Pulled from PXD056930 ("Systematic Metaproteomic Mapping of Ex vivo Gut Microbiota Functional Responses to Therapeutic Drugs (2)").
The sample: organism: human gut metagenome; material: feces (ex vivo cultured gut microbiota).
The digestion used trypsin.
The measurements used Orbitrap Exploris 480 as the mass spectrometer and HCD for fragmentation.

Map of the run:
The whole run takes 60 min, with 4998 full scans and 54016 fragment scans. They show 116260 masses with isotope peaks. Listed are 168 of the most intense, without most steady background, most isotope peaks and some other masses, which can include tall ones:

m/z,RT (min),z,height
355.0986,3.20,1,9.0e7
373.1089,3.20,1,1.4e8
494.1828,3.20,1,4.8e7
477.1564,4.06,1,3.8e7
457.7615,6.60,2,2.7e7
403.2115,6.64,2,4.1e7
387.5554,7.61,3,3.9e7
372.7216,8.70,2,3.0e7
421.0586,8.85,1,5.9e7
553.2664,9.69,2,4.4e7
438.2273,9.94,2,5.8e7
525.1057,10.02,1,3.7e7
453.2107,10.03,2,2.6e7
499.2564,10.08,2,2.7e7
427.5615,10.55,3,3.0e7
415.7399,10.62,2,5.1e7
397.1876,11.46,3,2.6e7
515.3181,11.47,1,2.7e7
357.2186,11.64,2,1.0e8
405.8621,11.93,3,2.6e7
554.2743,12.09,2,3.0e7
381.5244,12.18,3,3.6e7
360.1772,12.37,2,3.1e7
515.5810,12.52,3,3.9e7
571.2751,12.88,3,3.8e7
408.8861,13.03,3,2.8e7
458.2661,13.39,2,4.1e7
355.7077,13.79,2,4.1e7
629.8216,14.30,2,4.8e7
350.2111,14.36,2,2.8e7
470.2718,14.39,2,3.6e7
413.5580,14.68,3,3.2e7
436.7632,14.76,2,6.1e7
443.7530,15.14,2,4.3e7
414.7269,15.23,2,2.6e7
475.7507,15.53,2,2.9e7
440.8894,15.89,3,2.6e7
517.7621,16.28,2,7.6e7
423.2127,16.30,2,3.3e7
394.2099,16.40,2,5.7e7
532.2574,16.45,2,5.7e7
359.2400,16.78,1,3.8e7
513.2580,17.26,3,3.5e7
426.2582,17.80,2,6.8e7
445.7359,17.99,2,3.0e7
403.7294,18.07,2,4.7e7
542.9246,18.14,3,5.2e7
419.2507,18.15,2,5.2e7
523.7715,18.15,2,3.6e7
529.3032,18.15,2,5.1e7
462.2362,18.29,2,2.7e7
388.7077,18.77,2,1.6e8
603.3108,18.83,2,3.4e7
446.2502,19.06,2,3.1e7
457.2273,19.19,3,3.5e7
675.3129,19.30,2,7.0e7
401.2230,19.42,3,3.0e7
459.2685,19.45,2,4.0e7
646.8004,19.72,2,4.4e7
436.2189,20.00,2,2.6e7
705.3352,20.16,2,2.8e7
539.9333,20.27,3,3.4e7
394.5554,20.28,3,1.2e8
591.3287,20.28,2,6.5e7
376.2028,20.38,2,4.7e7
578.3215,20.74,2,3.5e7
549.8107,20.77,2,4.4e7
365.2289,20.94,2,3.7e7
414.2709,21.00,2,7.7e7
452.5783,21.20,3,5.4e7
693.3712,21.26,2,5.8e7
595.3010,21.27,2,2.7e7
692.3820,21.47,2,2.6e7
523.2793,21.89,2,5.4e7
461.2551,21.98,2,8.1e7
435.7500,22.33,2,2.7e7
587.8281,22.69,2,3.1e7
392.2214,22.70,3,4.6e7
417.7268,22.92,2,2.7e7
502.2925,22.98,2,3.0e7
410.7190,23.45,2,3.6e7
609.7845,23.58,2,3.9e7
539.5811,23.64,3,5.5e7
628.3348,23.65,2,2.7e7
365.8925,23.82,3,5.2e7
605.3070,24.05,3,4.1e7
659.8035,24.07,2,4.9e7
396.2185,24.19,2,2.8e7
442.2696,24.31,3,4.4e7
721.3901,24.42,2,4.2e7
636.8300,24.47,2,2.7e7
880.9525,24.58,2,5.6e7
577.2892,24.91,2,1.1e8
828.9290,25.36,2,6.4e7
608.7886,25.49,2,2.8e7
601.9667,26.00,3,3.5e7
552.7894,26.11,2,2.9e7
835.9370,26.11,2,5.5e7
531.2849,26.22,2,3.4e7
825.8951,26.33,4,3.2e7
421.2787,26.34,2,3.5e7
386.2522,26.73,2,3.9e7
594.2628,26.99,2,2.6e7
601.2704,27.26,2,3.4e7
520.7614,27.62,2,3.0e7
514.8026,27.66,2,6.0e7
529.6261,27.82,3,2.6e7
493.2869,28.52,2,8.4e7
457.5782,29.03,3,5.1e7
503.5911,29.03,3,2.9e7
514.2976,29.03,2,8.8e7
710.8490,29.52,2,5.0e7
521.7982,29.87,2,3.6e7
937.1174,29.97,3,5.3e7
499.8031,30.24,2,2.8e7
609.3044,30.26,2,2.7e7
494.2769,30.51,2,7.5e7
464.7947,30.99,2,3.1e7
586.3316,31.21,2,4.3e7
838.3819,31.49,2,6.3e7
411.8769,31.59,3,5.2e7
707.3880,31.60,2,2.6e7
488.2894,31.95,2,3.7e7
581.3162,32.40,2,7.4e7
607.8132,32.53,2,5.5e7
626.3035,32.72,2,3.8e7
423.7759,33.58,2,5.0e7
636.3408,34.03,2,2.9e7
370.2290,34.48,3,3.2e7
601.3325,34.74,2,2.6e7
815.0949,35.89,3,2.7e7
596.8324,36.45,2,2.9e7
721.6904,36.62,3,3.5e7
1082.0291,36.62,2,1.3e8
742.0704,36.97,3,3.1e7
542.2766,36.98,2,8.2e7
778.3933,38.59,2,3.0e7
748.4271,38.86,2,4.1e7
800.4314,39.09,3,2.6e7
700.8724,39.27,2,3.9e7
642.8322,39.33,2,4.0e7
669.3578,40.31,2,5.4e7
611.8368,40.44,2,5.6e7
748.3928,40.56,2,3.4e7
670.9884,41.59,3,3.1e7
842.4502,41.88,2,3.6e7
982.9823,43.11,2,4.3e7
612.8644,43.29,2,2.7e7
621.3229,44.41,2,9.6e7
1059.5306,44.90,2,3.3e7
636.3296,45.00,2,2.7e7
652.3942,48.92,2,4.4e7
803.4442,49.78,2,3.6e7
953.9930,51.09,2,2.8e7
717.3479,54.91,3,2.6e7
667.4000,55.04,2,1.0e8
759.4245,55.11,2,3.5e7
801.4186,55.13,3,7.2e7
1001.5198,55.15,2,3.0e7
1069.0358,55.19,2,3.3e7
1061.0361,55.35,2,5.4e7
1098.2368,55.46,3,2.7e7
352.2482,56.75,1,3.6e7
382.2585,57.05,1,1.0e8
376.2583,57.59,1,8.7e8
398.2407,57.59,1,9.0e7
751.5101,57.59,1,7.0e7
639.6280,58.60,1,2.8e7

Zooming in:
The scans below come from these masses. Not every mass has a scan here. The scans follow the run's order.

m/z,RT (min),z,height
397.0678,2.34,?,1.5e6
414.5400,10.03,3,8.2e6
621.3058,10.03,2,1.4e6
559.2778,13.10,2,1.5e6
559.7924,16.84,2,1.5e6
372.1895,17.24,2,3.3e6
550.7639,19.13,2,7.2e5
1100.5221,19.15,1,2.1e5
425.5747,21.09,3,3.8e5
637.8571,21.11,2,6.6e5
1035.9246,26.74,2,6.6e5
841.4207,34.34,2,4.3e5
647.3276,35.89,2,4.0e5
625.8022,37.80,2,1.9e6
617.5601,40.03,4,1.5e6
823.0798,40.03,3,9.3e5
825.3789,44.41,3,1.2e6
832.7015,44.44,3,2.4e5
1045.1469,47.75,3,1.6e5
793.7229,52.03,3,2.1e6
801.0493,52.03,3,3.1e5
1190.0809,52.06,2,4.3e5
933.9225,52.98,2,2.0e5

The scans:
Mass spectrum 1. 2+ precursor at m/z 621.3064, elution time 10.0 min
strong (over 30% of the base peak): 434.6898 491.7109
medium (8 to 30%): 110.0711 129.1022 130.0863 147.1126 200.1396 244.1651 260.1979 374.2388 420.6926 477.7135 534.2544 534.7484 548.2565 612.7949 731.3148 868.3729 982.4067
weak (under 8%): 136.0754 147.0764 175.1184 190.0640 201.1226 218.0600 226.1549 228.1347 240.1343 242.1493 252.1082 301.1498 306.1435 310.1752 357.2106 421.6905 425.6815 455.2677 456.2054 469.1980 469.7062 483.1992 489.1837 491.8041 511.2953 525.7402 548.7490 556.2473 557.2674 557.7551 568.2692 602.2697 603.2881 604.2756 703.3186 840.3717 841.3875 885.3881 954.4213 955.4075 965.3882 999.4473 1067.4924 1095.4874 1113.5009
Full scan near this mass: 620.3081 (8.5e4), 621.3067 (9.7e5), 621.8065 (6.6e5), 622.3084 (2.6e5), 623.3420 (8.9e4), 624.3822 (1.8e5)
Likeliest peptide: GC(cam)DRLEHNIK 0.99
Ion assignments: 491.7109 = b8++, 434.6898 = b7++, 129.1022 = y1-H2O, 731.3148 = b6, 147.1126 = y1, 868.3729 = b7, 982.4067 = b8, 110.0711 = imm(H), 548.2565 = b9++, 612.7949 = prec-NH3++, 130.0863 = y1-NH3, 260.1979 = y2, 374.2388 = y3, 200.1396 = NI-CO internal, 840.3717 = a7, 252.1082 = HN internal, 511.2953 = y4, 483.1992 = b8-NH3++, 703.3186 = a6, 357.2106 = y3-NH3, 1095.4874 = b9, 218.0600 = b2, 489.1837 = b4, 602.2697 = b5, 954.4213 = a8, 455.2677 = y7++, 228.1347 = NI internal, 965.3882 = b8-NH3, 190.0640 = a2, 425.6815 = b7-H2O++

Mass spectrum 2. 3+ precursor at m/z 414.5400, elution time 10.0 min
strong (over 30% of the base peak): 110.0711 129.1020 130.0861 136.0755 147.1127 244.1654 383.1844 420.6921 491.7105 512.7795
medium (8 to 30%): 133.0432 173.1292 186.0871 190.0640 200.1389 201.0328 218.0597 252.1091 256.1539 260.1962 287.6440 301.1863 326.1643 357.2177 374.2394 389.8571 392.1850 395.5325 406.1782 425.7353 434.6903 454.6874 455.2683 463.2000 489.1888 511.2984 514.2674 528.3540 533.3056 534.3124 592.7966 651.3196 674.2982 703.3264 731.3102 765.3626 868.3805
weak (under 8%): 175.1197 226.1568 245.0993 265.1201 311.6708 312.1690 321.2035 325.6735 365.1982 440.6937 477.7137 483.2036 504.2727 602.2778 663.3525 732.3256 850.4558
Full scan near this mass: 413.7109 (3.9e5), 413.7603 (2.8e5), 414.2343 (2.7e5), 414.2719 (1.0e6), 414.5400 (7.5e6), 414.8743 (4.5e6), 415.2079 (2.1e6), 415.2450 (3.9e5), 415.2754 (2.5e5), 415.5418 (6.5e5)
The same neutral mass as scan 1, in a different charge state and at about the same time. Recurring here: that scan's b7, b7++, b8++, y1, y2, y3, y4 and y7++.
Likeliest peptide: GC(cam)DRLEHNIK 0.99
Ion assignments: 129.1020 = y1-H2O, 110.0711 = imm(H), 147.1127 = y1, 130.0861 = y1-NH3, 512.7795 = y8++, 491.7105 = b8++, 731.3102 = b6, 434.6903 = b7++, 395.5325 = y9+++, 252.1091 = HN internal, 374.2394 = y3, 489.1888 = b4, 511.2984 = y4, 260.1962 = y2, 218.0597 = b2, 190.0640 = a2, 256.1539 = y4++, 455.2683 = y7++, 868.3805 = b7, 592.7966 = y9++, 357.2177 = y3-NH3, 133.0432 = imm(C(cam)), 483.2036 = b8-NH3++, 504.2727 = y8-NH3++, 602.2778 = b5, 245.0993 = b4++, 311.6708 = y5-H2O++

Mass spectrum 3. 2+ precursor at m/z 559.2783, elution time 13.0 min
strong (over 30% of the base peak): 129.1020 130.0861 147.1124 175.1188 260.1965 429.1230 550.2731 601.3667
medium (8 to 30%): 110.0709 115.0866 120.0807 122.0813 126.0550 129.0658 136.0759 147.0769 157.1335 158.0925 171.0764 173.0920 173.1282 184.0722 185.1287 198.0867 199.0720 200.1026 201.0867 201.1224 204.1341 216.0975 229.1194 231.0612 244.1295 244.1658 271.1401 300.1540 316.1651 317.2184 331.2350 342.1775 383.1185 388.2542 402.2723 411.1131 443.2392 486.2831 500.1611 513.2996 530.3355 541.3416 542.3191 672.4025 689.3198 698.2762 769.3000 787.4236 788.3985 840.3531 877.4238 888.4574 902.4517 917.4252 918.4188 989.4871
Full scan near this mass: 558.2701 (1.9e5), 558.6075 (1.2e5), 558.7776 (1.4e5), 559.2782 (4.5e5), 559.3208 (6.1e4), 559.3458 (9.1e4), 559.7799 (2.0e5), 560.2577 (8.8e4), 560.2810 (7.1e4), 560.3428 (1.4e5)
Likeliest peptide: QSDDAAQAALK 0.99
Ion assignments: 129.1020 = y1-H2O, 147.1124 = y1, 601.3667 = y6, 550.2731 = prec-H2O++, 260.1965 = y2, 429.1230 = b4-NH3, 130.0861 = y1-NH3, 402.2723 = y4, 840.3531 = b9-H2O, 672.4025 = y7, 989.4871 = y10, 902.4517 = y9, 331.2350 = y3, 530.3355 = y5, 199.0720 = b2-NH3, 787.4236 = y8, 271.1401 = AAQ internal, 216.0975 = b2, 513.2996 = y5-NH3, 342.1775 = AAQA internal, 198.0867 = b2-H2O, 698.2762 = b7-H2O, 500.1611 = b5-NH3

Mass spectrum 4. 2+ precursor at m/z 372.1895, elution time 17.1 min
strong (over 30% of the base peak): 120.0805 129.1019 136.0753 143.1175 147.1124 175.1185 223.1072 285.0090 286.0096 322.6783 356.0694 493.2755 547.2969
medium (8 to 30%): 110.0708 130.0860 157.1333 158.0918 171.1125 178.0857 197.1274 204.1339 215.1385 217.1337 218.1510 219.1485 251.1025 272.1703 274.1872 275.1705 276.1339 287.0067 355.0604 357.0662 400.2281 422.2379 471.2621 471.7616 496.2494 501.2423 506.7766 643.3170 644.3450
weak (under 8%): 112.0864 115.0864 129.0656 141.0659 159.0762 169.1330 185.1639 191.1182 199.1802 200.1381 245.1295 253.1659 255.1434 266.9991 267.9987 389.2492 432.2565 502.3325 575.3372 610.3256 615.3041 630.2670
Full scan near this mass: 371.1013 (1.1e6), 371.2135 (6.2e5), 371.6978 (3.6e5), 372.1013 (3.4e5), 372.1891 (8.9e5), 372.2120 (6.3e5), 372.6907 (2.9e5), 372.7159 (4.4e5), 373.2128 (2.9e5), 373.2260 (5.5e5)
Likeliest peptide: SYAFGAK 0.80 / other 0.20
Ion assignments: 223.1072 = a2, 136.0753 = imm(Y), 120.0805 = imm(F), 129.1019 = y1-H2O, 147.1124 = y1, 493.2755 = y5, 275.1705 = y3, 276.1339 = AFG internal, 130.0860 = y1-NH3, 422.2379 = y4, 218.1510 = y2, 251.1025 = b2, 200.1381 = y2-H2O

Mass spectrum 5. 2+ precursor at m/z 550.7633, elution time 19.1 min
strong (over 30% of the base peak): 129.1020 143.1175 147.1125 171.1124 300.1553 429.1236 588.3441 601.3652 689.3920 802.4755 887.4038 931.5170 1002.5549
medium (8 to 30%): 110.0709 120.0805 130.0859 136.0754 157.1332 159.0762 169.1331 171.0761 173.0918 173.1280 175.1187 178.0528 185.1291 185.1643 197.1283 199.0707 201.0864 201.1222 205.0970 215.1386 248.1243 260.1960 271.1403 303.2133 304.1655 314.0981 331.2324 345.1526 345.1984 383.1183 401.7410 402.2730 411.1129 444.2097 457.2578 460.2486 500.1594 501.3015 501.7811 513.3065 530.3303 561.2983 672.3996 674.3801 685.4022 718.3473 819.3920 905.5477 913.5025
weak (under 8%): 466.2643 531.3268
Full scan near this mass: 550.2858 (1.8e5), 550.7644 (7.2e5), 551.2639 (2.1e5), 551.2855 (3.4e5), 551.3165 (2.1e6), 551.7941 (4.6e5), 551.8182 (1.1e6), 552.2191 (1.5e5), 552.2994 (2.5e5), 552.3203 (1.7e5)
Against scan 3, the neutral mass is about 17.03 Da lighter. The peaks in common include scan 3's y1, y2, y3, y4, y5, y6 and y7. Shifted by that mass: that scan's b2 to 199.0707.
Likeliest peptide: (pyro)-QSDDAAQAALK 0.99
Ion assignments: 129.1020 = y1-H2O, 147.1125 = y1, 429.1236 = b4, 601.3652 = y6, 130.0859 = y1-NH3, 672.3996 = y7, 260.1960 = y2, 402.2730 = y4, 500.1594 = b5, 530.3303 = y5, 331.2324 = y3, 199.0707 = b2, 513.3065 = y5-NH3, 411.1129 = b4-H2O, 314.0981 = b3, 171.0761 = a2
Likely co-fragmented peptide: VAELTGLDRK, 2+, precursor 551.32. Ions: 171.1124 = b2, 300.1553 = b3, 303.2133 = y2, 531.3268 = y4, 588.3441 = y5, 689.3920 = y6, 802.4755 = y7, 931.5170 = y8, 1002.5549 = y9

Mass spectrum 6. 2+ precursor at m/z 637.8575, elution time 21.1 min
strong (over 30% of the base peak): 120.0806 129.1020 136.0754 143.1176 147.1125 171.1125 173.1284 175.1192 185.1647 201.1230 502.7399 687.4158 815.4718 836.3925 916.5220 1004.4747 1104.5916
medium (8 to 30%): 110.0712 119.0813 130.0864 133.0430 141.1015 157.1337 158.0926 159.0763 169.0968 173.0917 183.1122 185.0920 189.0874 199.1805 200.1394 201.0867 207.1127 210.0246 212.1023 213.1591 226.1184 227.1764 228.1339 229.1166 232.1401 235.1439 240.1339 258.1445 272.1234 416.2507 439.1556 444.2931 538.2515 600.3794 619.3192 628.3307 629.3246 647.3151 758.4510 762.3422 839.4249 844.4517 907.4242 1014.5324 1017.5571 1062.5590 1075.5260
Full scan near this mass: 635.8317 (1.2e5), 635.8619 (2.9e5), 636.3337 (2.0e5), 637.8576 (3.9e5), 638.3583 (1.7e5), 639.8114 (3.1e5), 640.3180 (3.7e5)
Likeliest peptide: AVSTTGASGVIVGR 0.99
Ion assignments: 143.1176 = a2, 815.4718 = y9, 171.1125 = b2, 916.5220 = y10, 175.1192 = y1, 1104.5916 = y12, 687.4158 = y7, 600.3794 = y6, 1017.5571 = y11, 258.1445 = b3, 240.1339 = b3-H2O, 758.4510 = y8, 158.0926 = y1-NH3, 444.2931 = y4, 232.1401 = y2

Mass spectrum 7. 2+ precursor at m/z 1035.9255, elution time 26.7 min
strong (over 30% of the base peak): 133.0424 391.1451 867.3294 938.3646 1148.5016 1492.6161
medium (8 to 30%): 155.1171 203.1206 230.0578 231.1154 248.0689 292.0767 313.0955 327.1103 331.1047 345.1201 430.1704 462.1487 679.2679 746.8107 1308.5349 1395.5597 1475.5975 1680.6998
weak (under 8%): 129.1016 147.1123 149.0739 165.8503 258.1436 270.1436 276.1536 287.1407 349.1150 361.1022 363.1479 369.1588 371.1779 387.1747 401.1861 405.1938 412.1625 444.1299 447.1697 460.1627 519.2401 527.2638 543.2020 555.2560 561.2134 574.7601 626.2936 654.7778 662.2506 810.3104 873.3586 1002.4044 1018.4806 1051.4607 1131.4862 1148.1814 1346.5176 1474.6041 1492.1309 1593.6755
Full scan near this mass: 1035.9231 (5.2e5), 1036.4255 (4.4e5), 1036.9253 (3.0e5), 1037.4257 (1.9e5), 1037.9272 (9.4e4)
Likeliest peptide: VMC(cam)STPSC(cam)PIAGMC(cam)NEEK 0.99
Ion assignments: 1492.6161 = y13, 1148.5016 = y10, 938.3646 = y8, 867.3294 = y7, 133.0424 = imm(C(cam)), 391.1451 = b3, 203.1206 = a2, 231.1154 = b2, 331.1047 = C(cam)ST-H2O internal, 679.2679 = y5, 1308.5349 = y11, 327.1103 = PSC(cam)-H2O internal, 292.0767 = MC(cam) internal, 345.1201 = PSC(cam) internal, 1395.5597 = y12, 1475.5975 = y13-NH3, 746.8107 = y13++, 1680.6998 = y15, 230.0578 = C(cam)S-H2O internal, 248.0689 = C(cam)S internal, 349.1150 = C(cam)ST internal, 519.2401 = y4, 555.2560 = PSC(cam)PI internal, 276.1536 = y2, 1593.6755 = y14, 810.3104 = y6, 1131.4862 = y10-NH3, 561.2134 = b5-H2O, 626.2936 = PSC(cam)PIA internal, 147.1123 = y1, 129.1016 = y1-H2O, 1474.6041 = y13-H2O, 654.7778 = y11++, 363.1479 = a3, 1051.4607 = y9, 258.1436 = y2-H2O, 460.1627 = b4-H2O, 405.1938 = y3, 662.2506 = y5-NH3, 574.7601 = y10++

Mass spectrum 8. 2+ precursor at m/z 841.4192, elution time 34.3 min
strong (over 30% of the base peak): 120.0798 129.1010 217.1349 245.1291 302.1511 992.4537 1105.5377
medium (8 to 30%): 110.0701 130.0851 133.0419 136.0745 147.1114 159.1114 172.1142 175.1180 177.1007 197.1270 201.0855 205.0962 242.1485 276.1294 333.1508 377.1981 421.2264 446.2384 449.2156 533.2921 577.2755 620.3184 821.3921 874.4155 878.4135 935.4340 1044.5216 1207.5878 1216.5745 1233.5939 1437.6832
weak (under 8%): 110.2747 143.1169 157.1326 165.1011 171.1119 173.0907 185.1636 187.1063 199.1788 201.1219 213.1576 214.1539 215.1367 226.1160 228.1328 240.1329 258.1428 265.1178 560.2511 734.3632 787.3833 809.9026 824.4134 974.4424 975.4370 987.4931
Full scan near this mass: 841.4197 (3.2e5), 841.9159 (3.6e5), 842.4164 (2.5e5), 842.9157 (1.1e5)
Likeliest peptide: MIGFQIGGGSNSGVTEK 0.99
Ion assignments: 992.4537 = y11, 217.1349 = a2, 1105.5377 = y12, 120.0798 = imm(F), 245.1291 = b2, 129.1010 = y1-H2O, 302.1511 = b3, 333.1508 = GFQ internal, 377.1981 = y3, 935.4340 = y10, 276.1294 = FQ internal, 147.1114 = y1, 1437.6832 = y15, 177.1007 = GF-CO internal, 446.2384 = IGFQ internal, 1216.5745 = y13-NH3, 205.0962 = GF internal, 878.4135 = y9, 449.2156 = b4, 533.2921 = y5, 577.2755 = b5, 620.3184 = y6, 1233.5939 = y13, 130.0851 = y1-NH3, 242.1485 = QI internal, 821.3921 = y8, 201.1219 = VT internal, 734.3632 = y7, 171.1119 = IG internal, 258.1428 = y2-H2O, 214.1539 = QI-CO internal, 143.1169 = IG-CO internal, 975.4370 = y11-NH3, 560.2511 = b5-NH3, 228.1328 = IGG internal, 974.4424 = y11-H2O

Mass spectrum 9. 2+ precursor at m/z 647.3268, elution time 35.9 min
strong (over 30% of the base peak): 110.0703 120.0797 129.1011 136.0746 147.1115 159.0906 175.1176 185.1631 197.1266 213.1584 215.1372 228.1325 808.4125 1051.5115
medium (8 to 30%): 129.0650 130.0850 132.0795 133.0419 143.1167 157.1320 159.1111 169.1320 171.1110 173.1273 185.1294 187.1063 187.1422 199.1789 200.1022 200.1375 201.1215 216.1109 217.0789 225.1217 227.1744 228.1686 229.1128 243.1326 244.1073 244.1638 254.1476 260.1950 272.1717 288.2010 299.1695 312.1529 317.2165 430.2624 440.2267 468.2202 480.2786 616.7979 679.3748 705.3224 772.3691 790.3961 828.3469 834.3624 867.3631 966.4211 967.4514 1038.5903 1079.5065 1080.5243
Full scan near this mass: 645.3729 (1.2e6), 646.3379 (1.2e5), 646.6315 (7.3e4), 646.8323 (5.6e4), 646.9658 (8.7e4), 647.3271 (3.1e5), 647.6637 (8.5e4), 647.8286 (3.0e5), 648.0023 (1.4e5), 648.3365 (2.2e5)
Likeliest peptide: ELGWEAQYGIK 0.99
Ion assignments: 129.1011 = y1-H2O, 136.0746 = imm(Y), 215.1372 = a2, 159.0906 = imm(W), 147.1115 = y1, 808.4125 = y7, 1051.5115 = y9, 679.3748 = y6, 225.1217 = b2-H2O, 130.0850 = y1-NH3, 480.2786 = y4, 243.1326 = b2, 317.2165 = y3, 468.2202 = b4-H2O, 790.3961 = y7-H2O, 260.1950 = y2

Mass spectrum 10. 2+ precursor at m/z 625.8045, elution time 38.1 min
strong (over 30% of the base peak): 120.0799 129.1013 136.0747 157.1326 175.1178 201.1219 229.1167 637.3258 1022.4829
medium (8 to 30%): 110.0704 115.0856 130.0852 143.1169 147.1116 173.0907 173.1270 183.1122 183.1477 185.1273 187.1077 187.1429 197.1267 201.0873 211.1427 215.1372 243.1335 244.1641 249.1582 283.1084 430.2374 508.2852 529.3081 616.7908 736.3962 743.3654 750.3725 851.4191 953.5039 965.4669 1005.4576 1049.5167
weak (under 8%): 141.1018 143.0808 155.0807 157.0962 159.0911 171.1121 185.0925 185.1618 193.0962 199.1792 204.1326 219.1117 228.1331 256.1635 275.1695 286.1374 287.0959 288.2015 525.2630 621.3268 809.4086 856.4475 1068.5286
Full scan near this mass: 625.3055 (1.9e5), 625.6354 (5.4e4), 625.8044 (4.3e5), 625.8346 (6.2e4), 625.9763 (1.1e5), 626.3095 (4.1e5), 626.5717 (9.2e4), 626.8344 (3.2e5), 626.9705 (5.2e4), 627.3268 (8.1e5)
Likeliest peptide: DLGNDVEGYLR 0.99
Ion assignments: 201.1219 = a2, 136.0747 = imm(Y), 1022.4829 = y9, 637.3258 = y5, 175.1178 = y1, 229.1167 = b2, 508.2852 = y4, 736.3962 = y6, 851.4191 = y7, 965.4669 = y8, 616.7908 = prec-H2O++, 1005.4576 = y9-NH3, 287.0959 = GND internal, 288.2015 = y2, 286.1374 = b3

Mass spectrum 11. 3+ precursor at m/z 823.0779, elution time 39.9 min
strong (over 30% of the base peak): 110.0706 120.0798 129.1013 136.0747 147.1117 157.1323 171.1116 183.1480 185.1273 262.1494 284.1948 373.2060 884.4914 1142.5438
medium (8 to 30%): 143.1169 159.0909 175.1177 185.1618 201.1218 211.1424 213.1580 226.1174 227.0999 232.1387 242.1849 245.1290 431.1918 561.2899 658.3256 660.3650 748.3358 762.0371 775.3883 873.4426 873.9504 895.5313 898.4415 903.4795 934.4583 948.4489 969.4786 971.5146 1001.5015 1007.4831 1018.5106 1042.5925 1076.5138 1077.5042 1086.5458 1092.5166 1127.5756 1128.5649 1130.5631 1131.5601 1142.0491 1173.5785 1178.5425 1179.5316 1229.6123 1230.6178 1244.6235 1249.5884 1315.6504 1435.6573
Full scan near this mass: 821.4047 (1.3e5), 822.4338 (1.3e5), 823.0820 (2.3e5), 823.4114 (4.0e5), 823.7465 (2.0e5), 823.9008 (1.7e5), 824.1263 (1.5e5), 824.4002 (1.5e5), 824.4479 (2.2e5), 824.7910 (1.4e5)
Likeliest peptide: none found

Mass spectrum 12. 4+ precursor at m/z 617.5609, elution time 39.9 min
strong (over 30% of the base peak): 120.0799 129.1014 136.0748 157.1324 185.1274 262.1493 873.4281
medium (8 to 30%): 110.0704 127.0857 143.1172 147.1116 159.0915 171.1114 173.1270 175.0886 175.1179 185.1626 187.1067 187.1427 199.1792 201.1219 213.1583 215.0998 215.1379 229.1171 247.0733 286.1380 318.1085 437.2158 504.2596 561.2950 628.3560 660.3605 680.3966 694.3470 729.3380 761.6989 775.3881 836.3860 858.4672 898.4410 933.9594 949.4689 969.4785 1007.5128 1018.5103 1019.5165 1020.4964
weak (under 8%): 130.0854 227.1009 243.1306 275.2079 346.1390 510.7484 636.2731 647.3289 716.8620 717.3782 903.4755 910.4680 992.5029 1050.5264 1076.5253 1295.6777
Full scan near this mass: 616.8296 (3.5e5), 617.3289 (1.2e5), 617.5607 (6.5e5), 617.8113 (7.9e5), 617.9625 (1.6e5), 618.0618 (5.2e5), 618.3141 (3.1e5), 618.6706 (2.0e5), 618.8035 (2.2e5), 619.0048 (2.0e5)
Likeliest peptide: unidentified

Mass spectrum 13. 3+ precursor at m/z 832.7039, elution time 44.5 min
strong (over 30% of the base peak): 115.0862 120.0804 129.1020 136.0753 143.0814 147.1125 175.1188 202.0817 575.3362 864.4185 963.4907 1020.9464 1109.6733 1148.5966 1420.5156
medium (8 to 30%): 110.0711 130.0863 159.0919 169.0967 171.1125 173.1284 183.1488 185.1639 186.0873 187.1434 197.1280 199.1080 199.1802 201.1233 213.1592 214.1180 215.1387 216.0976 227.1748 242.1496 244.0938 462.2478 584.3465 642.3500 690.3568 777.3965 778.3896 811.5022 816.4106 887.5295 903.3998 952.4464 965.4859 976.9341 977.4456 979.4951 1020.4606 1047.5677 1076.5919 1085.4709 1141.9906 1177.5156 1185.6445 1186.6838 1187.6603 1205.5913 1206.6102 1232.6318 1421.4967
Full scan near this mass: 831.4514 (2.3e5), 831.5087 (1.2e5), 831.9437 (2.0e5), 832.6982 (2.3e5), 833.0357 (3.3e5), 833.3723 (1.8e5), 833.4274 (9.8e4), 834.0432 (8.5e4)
Likeliest peptide: AAANESFGYNEDEIVSSDIVGMR + a sodium ion in place of a proton (+21.982 Da) (site open) 0.90
Ion assignments: 864.4185 = y8, 136.0753 = imm(Y), 120.0804 = imm(F), 963.4907 = y9, 175.1188 = y1, 143.0814 = b2, 1420.5156 = b13, 115.0862 = a2, 575.3362 = y5, 1020.4606 = y18++, 777.3965 = y7, 185.1639 = IV-CO internal, 903.3998 = y16++, 244.0938 = NE internal, 690.3568 = y6, 186.0873 = AN internal, 214.1180 = b3, 462.2478 = y4, 216.0976 = NE-CO internal, 1177.5156 = y21++, 1141.9906 = y20++, 213.1592 = IV internal, 976.9341 = y17++

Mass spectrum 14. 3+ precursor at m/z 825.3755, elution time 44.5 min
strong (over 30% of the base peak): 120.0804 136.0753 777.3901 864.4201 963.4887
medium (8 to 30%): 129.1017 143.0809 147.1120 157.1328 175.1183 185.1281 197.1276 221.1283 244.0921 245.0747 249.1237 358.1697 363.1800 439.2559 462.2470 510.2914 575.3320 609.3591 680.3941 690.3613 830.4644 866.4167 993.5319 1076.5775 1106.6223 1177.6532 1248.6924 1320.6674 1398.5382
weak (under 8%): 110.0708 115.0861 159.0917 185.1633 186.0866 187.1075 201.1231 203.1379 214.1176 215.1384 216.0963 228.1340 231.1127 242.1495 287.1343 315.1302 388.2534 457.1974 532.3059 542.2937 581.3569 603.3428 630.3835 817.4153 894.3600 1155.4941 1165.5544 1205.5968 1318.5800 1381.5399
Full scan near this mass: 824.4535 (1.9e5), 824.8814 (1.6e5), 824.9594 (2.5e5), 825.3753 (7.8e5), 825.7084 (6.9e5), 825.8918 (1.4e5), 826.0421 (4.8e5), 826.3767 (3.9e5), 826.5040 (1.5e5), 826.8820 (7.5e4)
Relative to scan 13, this peptide measures about 21.99 Da lighter. Recurring here: that scan's b3, y1, y4, y5, y6, y7, y8 and y9. Shifted by that mass: that scan's b13 to 1398.5382.
Likeliest peptide: AAANESFGYNEDEIVSSDIVGMR 0.99
Ion assignments: 864.4201 = y8, 963.4887 = y9, 136.0753 = imm(Y), 777.3901 = y7, 120.0804 = imm(F), 575.3320 = y5, 363.1800 = y3, 175.1183 = y1, 462.2470 = y4, 1398.5382 = b13, 1076.5775 = y10, 244.0921 = NE internal, 690.3613 = y6, 143.0809 = b2, 245.0747 = ED internal, 457.1974 = b5, 115.0861 = a2, 186.0866 = AN internal, 216.0963 = NE-CO internal, 894.3600 = b9-NH3, 214.1176 = b3, 187.1075 = VS internal, 315.1302 = ANE internal

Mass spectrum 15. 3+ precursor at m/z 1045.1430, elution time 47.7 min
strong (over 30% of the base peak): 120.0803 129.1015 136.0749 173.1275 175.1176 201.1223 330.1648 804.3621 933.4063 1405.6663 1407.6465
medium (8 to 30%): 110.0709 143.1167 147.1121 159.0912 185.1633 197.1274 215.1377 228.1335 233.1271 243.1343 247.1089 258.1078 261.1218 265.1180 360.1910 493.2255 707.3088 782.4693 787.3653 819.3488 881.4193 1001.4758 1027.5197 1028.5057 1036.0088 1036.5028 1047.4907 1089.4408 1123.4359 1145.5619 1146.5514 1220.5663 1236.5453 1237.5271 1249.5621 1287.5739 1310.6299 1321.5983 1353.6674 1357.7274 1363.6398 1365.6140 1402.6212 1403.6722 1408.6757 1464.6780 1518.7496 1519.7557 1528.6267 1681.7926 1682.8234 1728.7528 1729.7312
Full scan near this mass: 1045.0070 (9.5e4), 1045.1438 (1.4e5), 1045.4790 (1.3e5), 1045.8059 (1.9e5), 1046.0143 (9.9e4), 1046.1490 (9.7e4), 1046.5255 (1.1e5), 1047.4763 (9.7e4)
Likeliest peptide: SLEYFDSETNEHYIPYVIEPSLGC(cam)DR 0.90
Ion assignments: 804.3621 = y7, 1405.6663 = y12, 173.1275 = a2, 201.1223 = b2, 330.1648 = b3, 136.0749 = imm(Y), 120.0803 = imm(F), 175.1176 = y1, 933.4063 = y8, 261.1218 = PY internal, 1145.5619 = y10, 233.1271 = PY-CO internal, 110.0709 = imm(H), 360.1910 = PYV internal, 1519.7557 = y13 M+1, 215.1377 = LE-CO internal, 1728.7528 = b14, 1518.7496 = y13, 1402.6212 = y23++, 1681.7926 = y14, 707.3088 = y6, 493.2255 = b4, 243.1343 = LE internal

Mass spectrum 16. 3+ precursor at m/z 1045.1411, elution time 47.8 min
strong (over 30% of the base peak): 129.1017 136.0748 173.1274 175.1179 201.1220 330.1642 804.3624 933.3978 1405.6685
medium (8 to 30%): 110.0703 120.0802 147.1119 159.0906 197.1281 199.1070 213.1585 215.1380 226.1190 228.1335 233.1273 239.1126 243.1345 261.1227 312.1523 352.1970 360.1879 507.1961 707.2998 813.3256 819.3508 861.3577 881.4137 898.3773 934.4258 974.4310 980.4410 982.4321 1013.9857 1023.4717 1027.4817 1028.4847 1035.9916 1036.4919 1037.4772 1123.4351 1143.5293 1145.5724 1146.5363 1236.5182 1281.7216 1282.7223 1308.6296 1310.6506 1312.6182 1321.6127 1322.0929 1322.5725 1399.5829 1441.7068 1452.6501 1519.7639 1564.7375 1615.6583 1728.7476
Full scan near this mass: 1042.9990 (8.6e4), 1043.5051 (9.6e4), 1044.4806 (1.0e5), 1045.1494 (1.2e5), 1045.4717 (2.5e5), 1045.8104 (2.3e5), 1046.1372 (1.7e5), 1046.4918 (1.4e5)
Same precursor as scan 15 and at about the same time. Recurring here: scan 15's b2, b3, b14, y1, y7, y8, y10 and y12.
Likeliest peptide: SLEYFDSETNEHYIPYVIEPSLGC(cam)DR 0.90
Ion assignments: 804.3624 = y7, 1405.6685 = y12, 173.1274 = a2, 201.1220 = b2, 330.1642 = b3, 136.0748 = imm(Y), 933.3978 = y8, 175.1179 = y1, 261.1227 = PY internal, 120.0802 = imm(F), 110.0703 = imm(H), 1145.5724 = y10, 1028.4847 = y9-H2O, 1615.6583 = b13, 360.1879 = PYV internal, 233.1273 = PY-CO internal, 1728.7476 = b14, 213.1585 = VI internal, 1146.5363 = y19++, 1308.6296 = y11, 243.1345 = LE internal, 215.1380 = LE-CO internal, 312.1523 = b3-H2O, 507.1961 = y4

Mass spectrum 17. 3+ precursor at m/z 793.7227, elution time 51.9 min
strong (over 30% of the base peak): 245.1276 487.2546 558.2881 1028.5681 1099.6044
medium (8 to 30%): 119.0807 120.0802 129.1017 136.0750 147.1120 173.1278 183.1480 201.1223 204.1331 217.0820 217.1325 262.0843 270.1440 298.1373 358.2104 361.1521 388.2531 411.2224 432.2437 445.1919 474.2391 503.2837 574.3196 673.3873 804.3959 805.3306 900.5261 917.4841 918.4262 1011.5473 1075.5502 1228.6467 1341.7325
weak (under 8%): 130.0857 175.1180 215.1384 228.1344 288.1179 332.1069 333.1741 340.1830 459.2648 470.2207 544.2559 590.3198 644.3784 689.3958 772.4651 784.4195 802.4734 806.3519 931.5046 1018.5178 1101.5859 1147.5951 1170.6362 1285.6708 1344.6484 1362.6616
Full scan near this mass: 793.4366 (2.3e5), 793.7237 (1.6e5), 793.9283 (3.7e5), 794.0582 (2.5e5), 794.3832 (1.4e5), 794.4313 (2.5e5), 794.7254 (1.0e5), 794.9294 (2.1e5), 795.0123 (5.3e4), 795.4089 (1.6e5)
Likeliest peptide: TC(cam)VITDDIVDTAGTLC(cam)NAAGALK 0.99
Ion assignments: 1075.5502 = y11, 262.0843 = b2, 804.3959 = y8, 361.1521 = b3, 129.1017 = y1-H2O, 805.3306 = b7, 147.1120 = y1, 918.4262 = b8, 917.4841 = y9, 388.2531 = y4, 474.2391 = b4, 445.1919 = ITDD internal, 1018.5178 = y10, 1362.6616 = y14, 1344.6484 = y14-H2O, 288.1179 = DTA internal, 130.0857 = y1-NH3, 332.1069 = TDD internal

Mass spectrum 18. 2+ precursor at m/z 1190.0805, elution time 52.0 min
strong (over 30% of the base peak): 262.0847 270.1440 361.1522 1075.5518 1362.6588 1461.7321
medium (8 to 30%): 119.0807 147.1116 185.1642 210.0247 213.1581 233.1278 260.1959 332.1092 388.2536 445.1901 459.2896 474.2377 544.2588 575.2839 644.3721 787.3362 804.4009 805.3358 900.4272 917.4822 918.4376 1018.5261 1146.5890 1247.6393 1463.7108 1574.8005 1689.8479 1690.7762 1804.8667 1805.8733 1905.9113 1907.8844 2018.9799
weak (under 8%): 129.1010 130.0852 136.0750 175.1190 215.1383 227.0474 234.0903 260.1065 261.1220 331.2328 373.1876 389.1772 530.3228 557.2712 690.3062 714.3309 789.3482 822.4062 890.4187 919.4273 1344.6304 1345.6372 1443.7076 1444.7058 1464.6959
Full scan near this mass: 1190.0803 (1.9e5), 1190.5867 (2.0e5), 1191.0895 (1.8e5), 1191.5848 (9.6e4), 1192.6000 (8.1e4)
Same neutral mass as scan 17, in a different charge state and at about the same time. Recurring here: scan 17's b7, y1, y4, y8, y9, y10, y11 and y14.
Likeliest peptide: TC(cam)VITDDIVDTAGTLC(cam)NAAGALK 0.99
Ion assignments: 361.1522 = b3, 262.0847 = b2, 1362.6588 = y14, 1461.7321 = y15, 1075.5518 = y11, 1146.5890 = y12, 1247.6393 = y13, 805.3358 = b7, 804.4009 = y8, 474.2377 = b4, 1905.9113 = y19, 388.2536 = y4, 917.4822 = y9, 185.1642 = VI-CO internal, 445.1901 = ITDD internal, 459.2896 = y5, 1689.8479 = y17, 1574.8005 = y16, 1805.8733 = y18 M+1, 213.1581 = VI internal, 1804.8667 = y18, 1018.5261 = y10, 644.3721 = y7, 575.2839 = b5, 147.1116 = y1, 332.1092 = TDD internal, 260.1959 = y2, 2018.9799 = y20, 530.3228 = y6, 260.1065 = C(cam)V internal, 1444.7058 = y15-NH3, 129.1010 = y1-H2O, 234.0903 = a2, 557.2712 = b5-H2O, 1345.6372 = y14-NH3, 690.3062 = b6, 215.1383 = IT internal, 373.1876 = C(cam)VI internal, 1443.7076 = y15-H2O, 130.0852 = y1-NH3, 331.2328 = y3

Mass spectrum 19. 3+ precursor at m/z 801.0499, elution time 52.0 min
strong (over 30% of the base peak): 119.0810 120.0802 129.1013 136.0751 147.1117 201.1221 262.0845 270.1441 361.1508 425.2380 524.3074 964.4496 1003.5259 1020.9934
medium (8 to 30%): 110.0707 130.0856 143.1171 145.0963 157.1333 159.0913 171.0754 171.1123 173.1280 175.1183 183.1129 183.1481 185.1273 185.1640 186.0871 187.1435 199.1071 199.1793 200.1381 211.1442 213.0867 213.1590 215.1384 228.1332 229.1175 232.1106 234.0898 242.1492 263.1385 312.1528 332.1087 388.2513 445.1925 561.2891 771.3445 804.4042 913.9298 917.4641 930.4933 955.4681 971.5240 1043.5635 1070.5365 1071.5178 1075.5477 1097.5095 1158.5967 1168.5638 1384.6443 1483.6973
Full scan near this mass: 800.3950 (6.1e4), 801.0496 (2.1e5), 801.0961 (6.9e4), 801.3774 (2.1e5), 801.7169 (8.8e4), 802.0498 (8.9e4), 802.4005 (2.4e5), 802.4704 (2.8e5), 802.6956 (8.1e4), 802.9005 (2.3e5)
Likeliest peptide: TC(cam)VITDDIVDTAGTLC(cam)NAAGALK + a sodium ion in place of a proton (+21.982 Da) (site open) 0.40 / other 0.60
Ion assignments: 262.0845 = b2, 129.1013 = y1-H2O, 361.1508 = b3, 964.4496 = y19++, 147.1117 = y1, 1020.9934 = y20++, 1070.5365 = y21++, 804.4042 = y8, 1384.6443 = y14, 130.0856 = y1-NH3, 234.0898 = a2, 913.9298 = y18++, 242.1492 = GAL internal, 1075.5477 = y11, 388.2513 = y4, 445.1925 = ITDD internal, 332.1087 = TDD internal, 1483.6973 = y15

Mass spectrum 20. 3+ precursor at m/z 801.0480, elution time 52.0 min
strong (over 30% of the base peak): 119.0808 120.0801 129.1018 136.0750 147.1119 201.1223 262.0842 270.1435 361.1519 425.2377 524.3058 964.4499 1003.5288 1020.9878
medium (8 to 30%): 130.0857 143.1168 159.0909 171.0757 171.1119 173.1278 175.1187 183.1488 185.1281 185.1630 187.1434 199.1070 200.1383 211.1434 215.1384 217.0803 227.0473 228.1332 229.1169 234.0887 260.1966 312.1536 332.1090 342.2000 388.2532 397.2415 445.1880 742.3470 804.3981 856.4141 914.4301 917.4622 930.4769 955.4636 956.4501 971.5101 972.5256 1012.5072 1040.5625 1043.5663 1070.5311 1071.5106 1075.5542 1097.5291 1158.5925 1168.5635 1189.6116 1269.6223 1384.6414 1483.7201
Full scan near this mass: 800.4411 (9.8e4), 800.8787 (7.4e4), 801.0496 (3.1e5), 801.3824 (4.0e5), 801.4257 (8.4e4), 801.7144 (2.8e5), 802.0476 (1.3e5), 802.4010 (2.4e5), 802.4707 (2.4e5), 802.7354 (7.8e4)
Likeliest peptide: unassigned

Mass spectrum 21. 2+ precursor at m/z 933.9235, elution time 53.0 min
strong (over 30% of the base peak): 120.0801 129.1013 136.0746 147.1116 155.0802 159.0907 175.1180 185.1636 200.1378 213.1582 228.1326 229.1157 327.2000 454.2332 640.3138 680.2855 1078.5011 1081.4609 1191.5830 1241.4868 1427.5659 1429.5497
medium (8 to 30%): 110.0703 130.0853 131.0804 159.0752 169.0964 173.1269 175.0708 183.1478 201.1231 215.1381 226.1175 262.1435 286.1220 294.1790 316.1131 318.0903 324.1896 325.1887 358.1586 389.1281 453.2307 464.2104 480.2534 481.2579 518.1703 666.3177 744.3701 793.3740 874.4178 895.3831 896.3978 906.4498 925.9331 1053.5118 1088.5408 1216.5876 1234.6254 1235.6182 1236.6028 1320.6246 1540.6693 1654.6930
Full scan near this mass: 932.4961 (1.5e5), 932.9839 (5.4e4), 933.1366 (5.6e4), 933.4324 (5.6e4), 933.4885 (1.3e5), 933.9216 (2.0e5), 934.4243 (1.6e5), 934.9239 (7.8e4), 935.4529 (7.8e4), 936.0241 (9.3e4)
Likeliest peptide: VLNIWC(cam)WNDEFQSR 0.90
Ion assignments: 327.2000 = b3, 1427.5659 = y10, 1241.4868 = y9, 159.0907 = imm(W), 120.0801 = imm(F), 1081.4609 = y8, 213.1582 = b2, 185.1636 = a2, 175.1180 = y1, 895.3831 = y7, 666.3177 = y5, 1654.6930 = y12

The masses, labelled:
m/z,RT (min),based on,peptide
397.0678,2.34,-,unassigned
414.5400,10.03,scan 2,GC(cam)DRLEHNIK
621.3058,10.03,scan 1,GC(cam)DRLEHNIK
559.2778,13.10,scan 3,QSDDAAQAALK
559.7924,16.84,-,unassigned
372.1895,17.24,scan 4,SYAFGAK (uncertain)
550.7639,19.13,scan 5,(pyro)-QSDDAAQAALK
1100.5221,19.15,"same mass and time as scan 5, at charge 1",(pyro)-QSDDAAQAALK
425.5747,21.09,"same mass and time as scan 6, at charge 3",AVSTTGASGVIVGR
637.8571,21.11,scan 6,AVSTTGASGVIVGR
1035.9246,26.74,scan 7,VMC(cam)STPSC(cam)PIAGMC(cam)NEEK
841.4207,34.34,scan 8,MIGFQIGGGSNSGVTEK
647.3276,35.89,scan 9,ELGWEAQYGIK
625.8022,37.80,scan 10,DLGNDVEGYLR
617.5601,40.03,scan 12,unassigned
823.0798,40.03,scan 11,unassigned
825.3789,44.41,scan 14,AAANESFGYNEDEIVSSDIVGMR
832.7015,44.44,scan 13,"AAANESFGYNEDEIVSSDIVGMR and a sodium ion in place of a proton (+21.982 Da), position not fixed by the fragments"
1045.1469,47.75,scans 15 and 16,SLEYFDSETNEHYIPYVIEPSLGC(cam)DR
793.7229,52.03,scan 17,TC(cam)VITDDIVDTAGTLC(cam)NAAGALK
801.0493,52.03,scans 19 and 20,"TC(cam)VITDDIVDTAGTLC(cam)NAAGALK, carrying a sodium ion in place of a proton (+21.982 Da) at an undetermined site (only a guess)"
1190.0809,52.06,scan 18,TC(cam)VITDDIVDTAGTLC(cam)NAAGALK
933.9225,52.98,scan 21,VLNIWC(cam)WNDEFQSR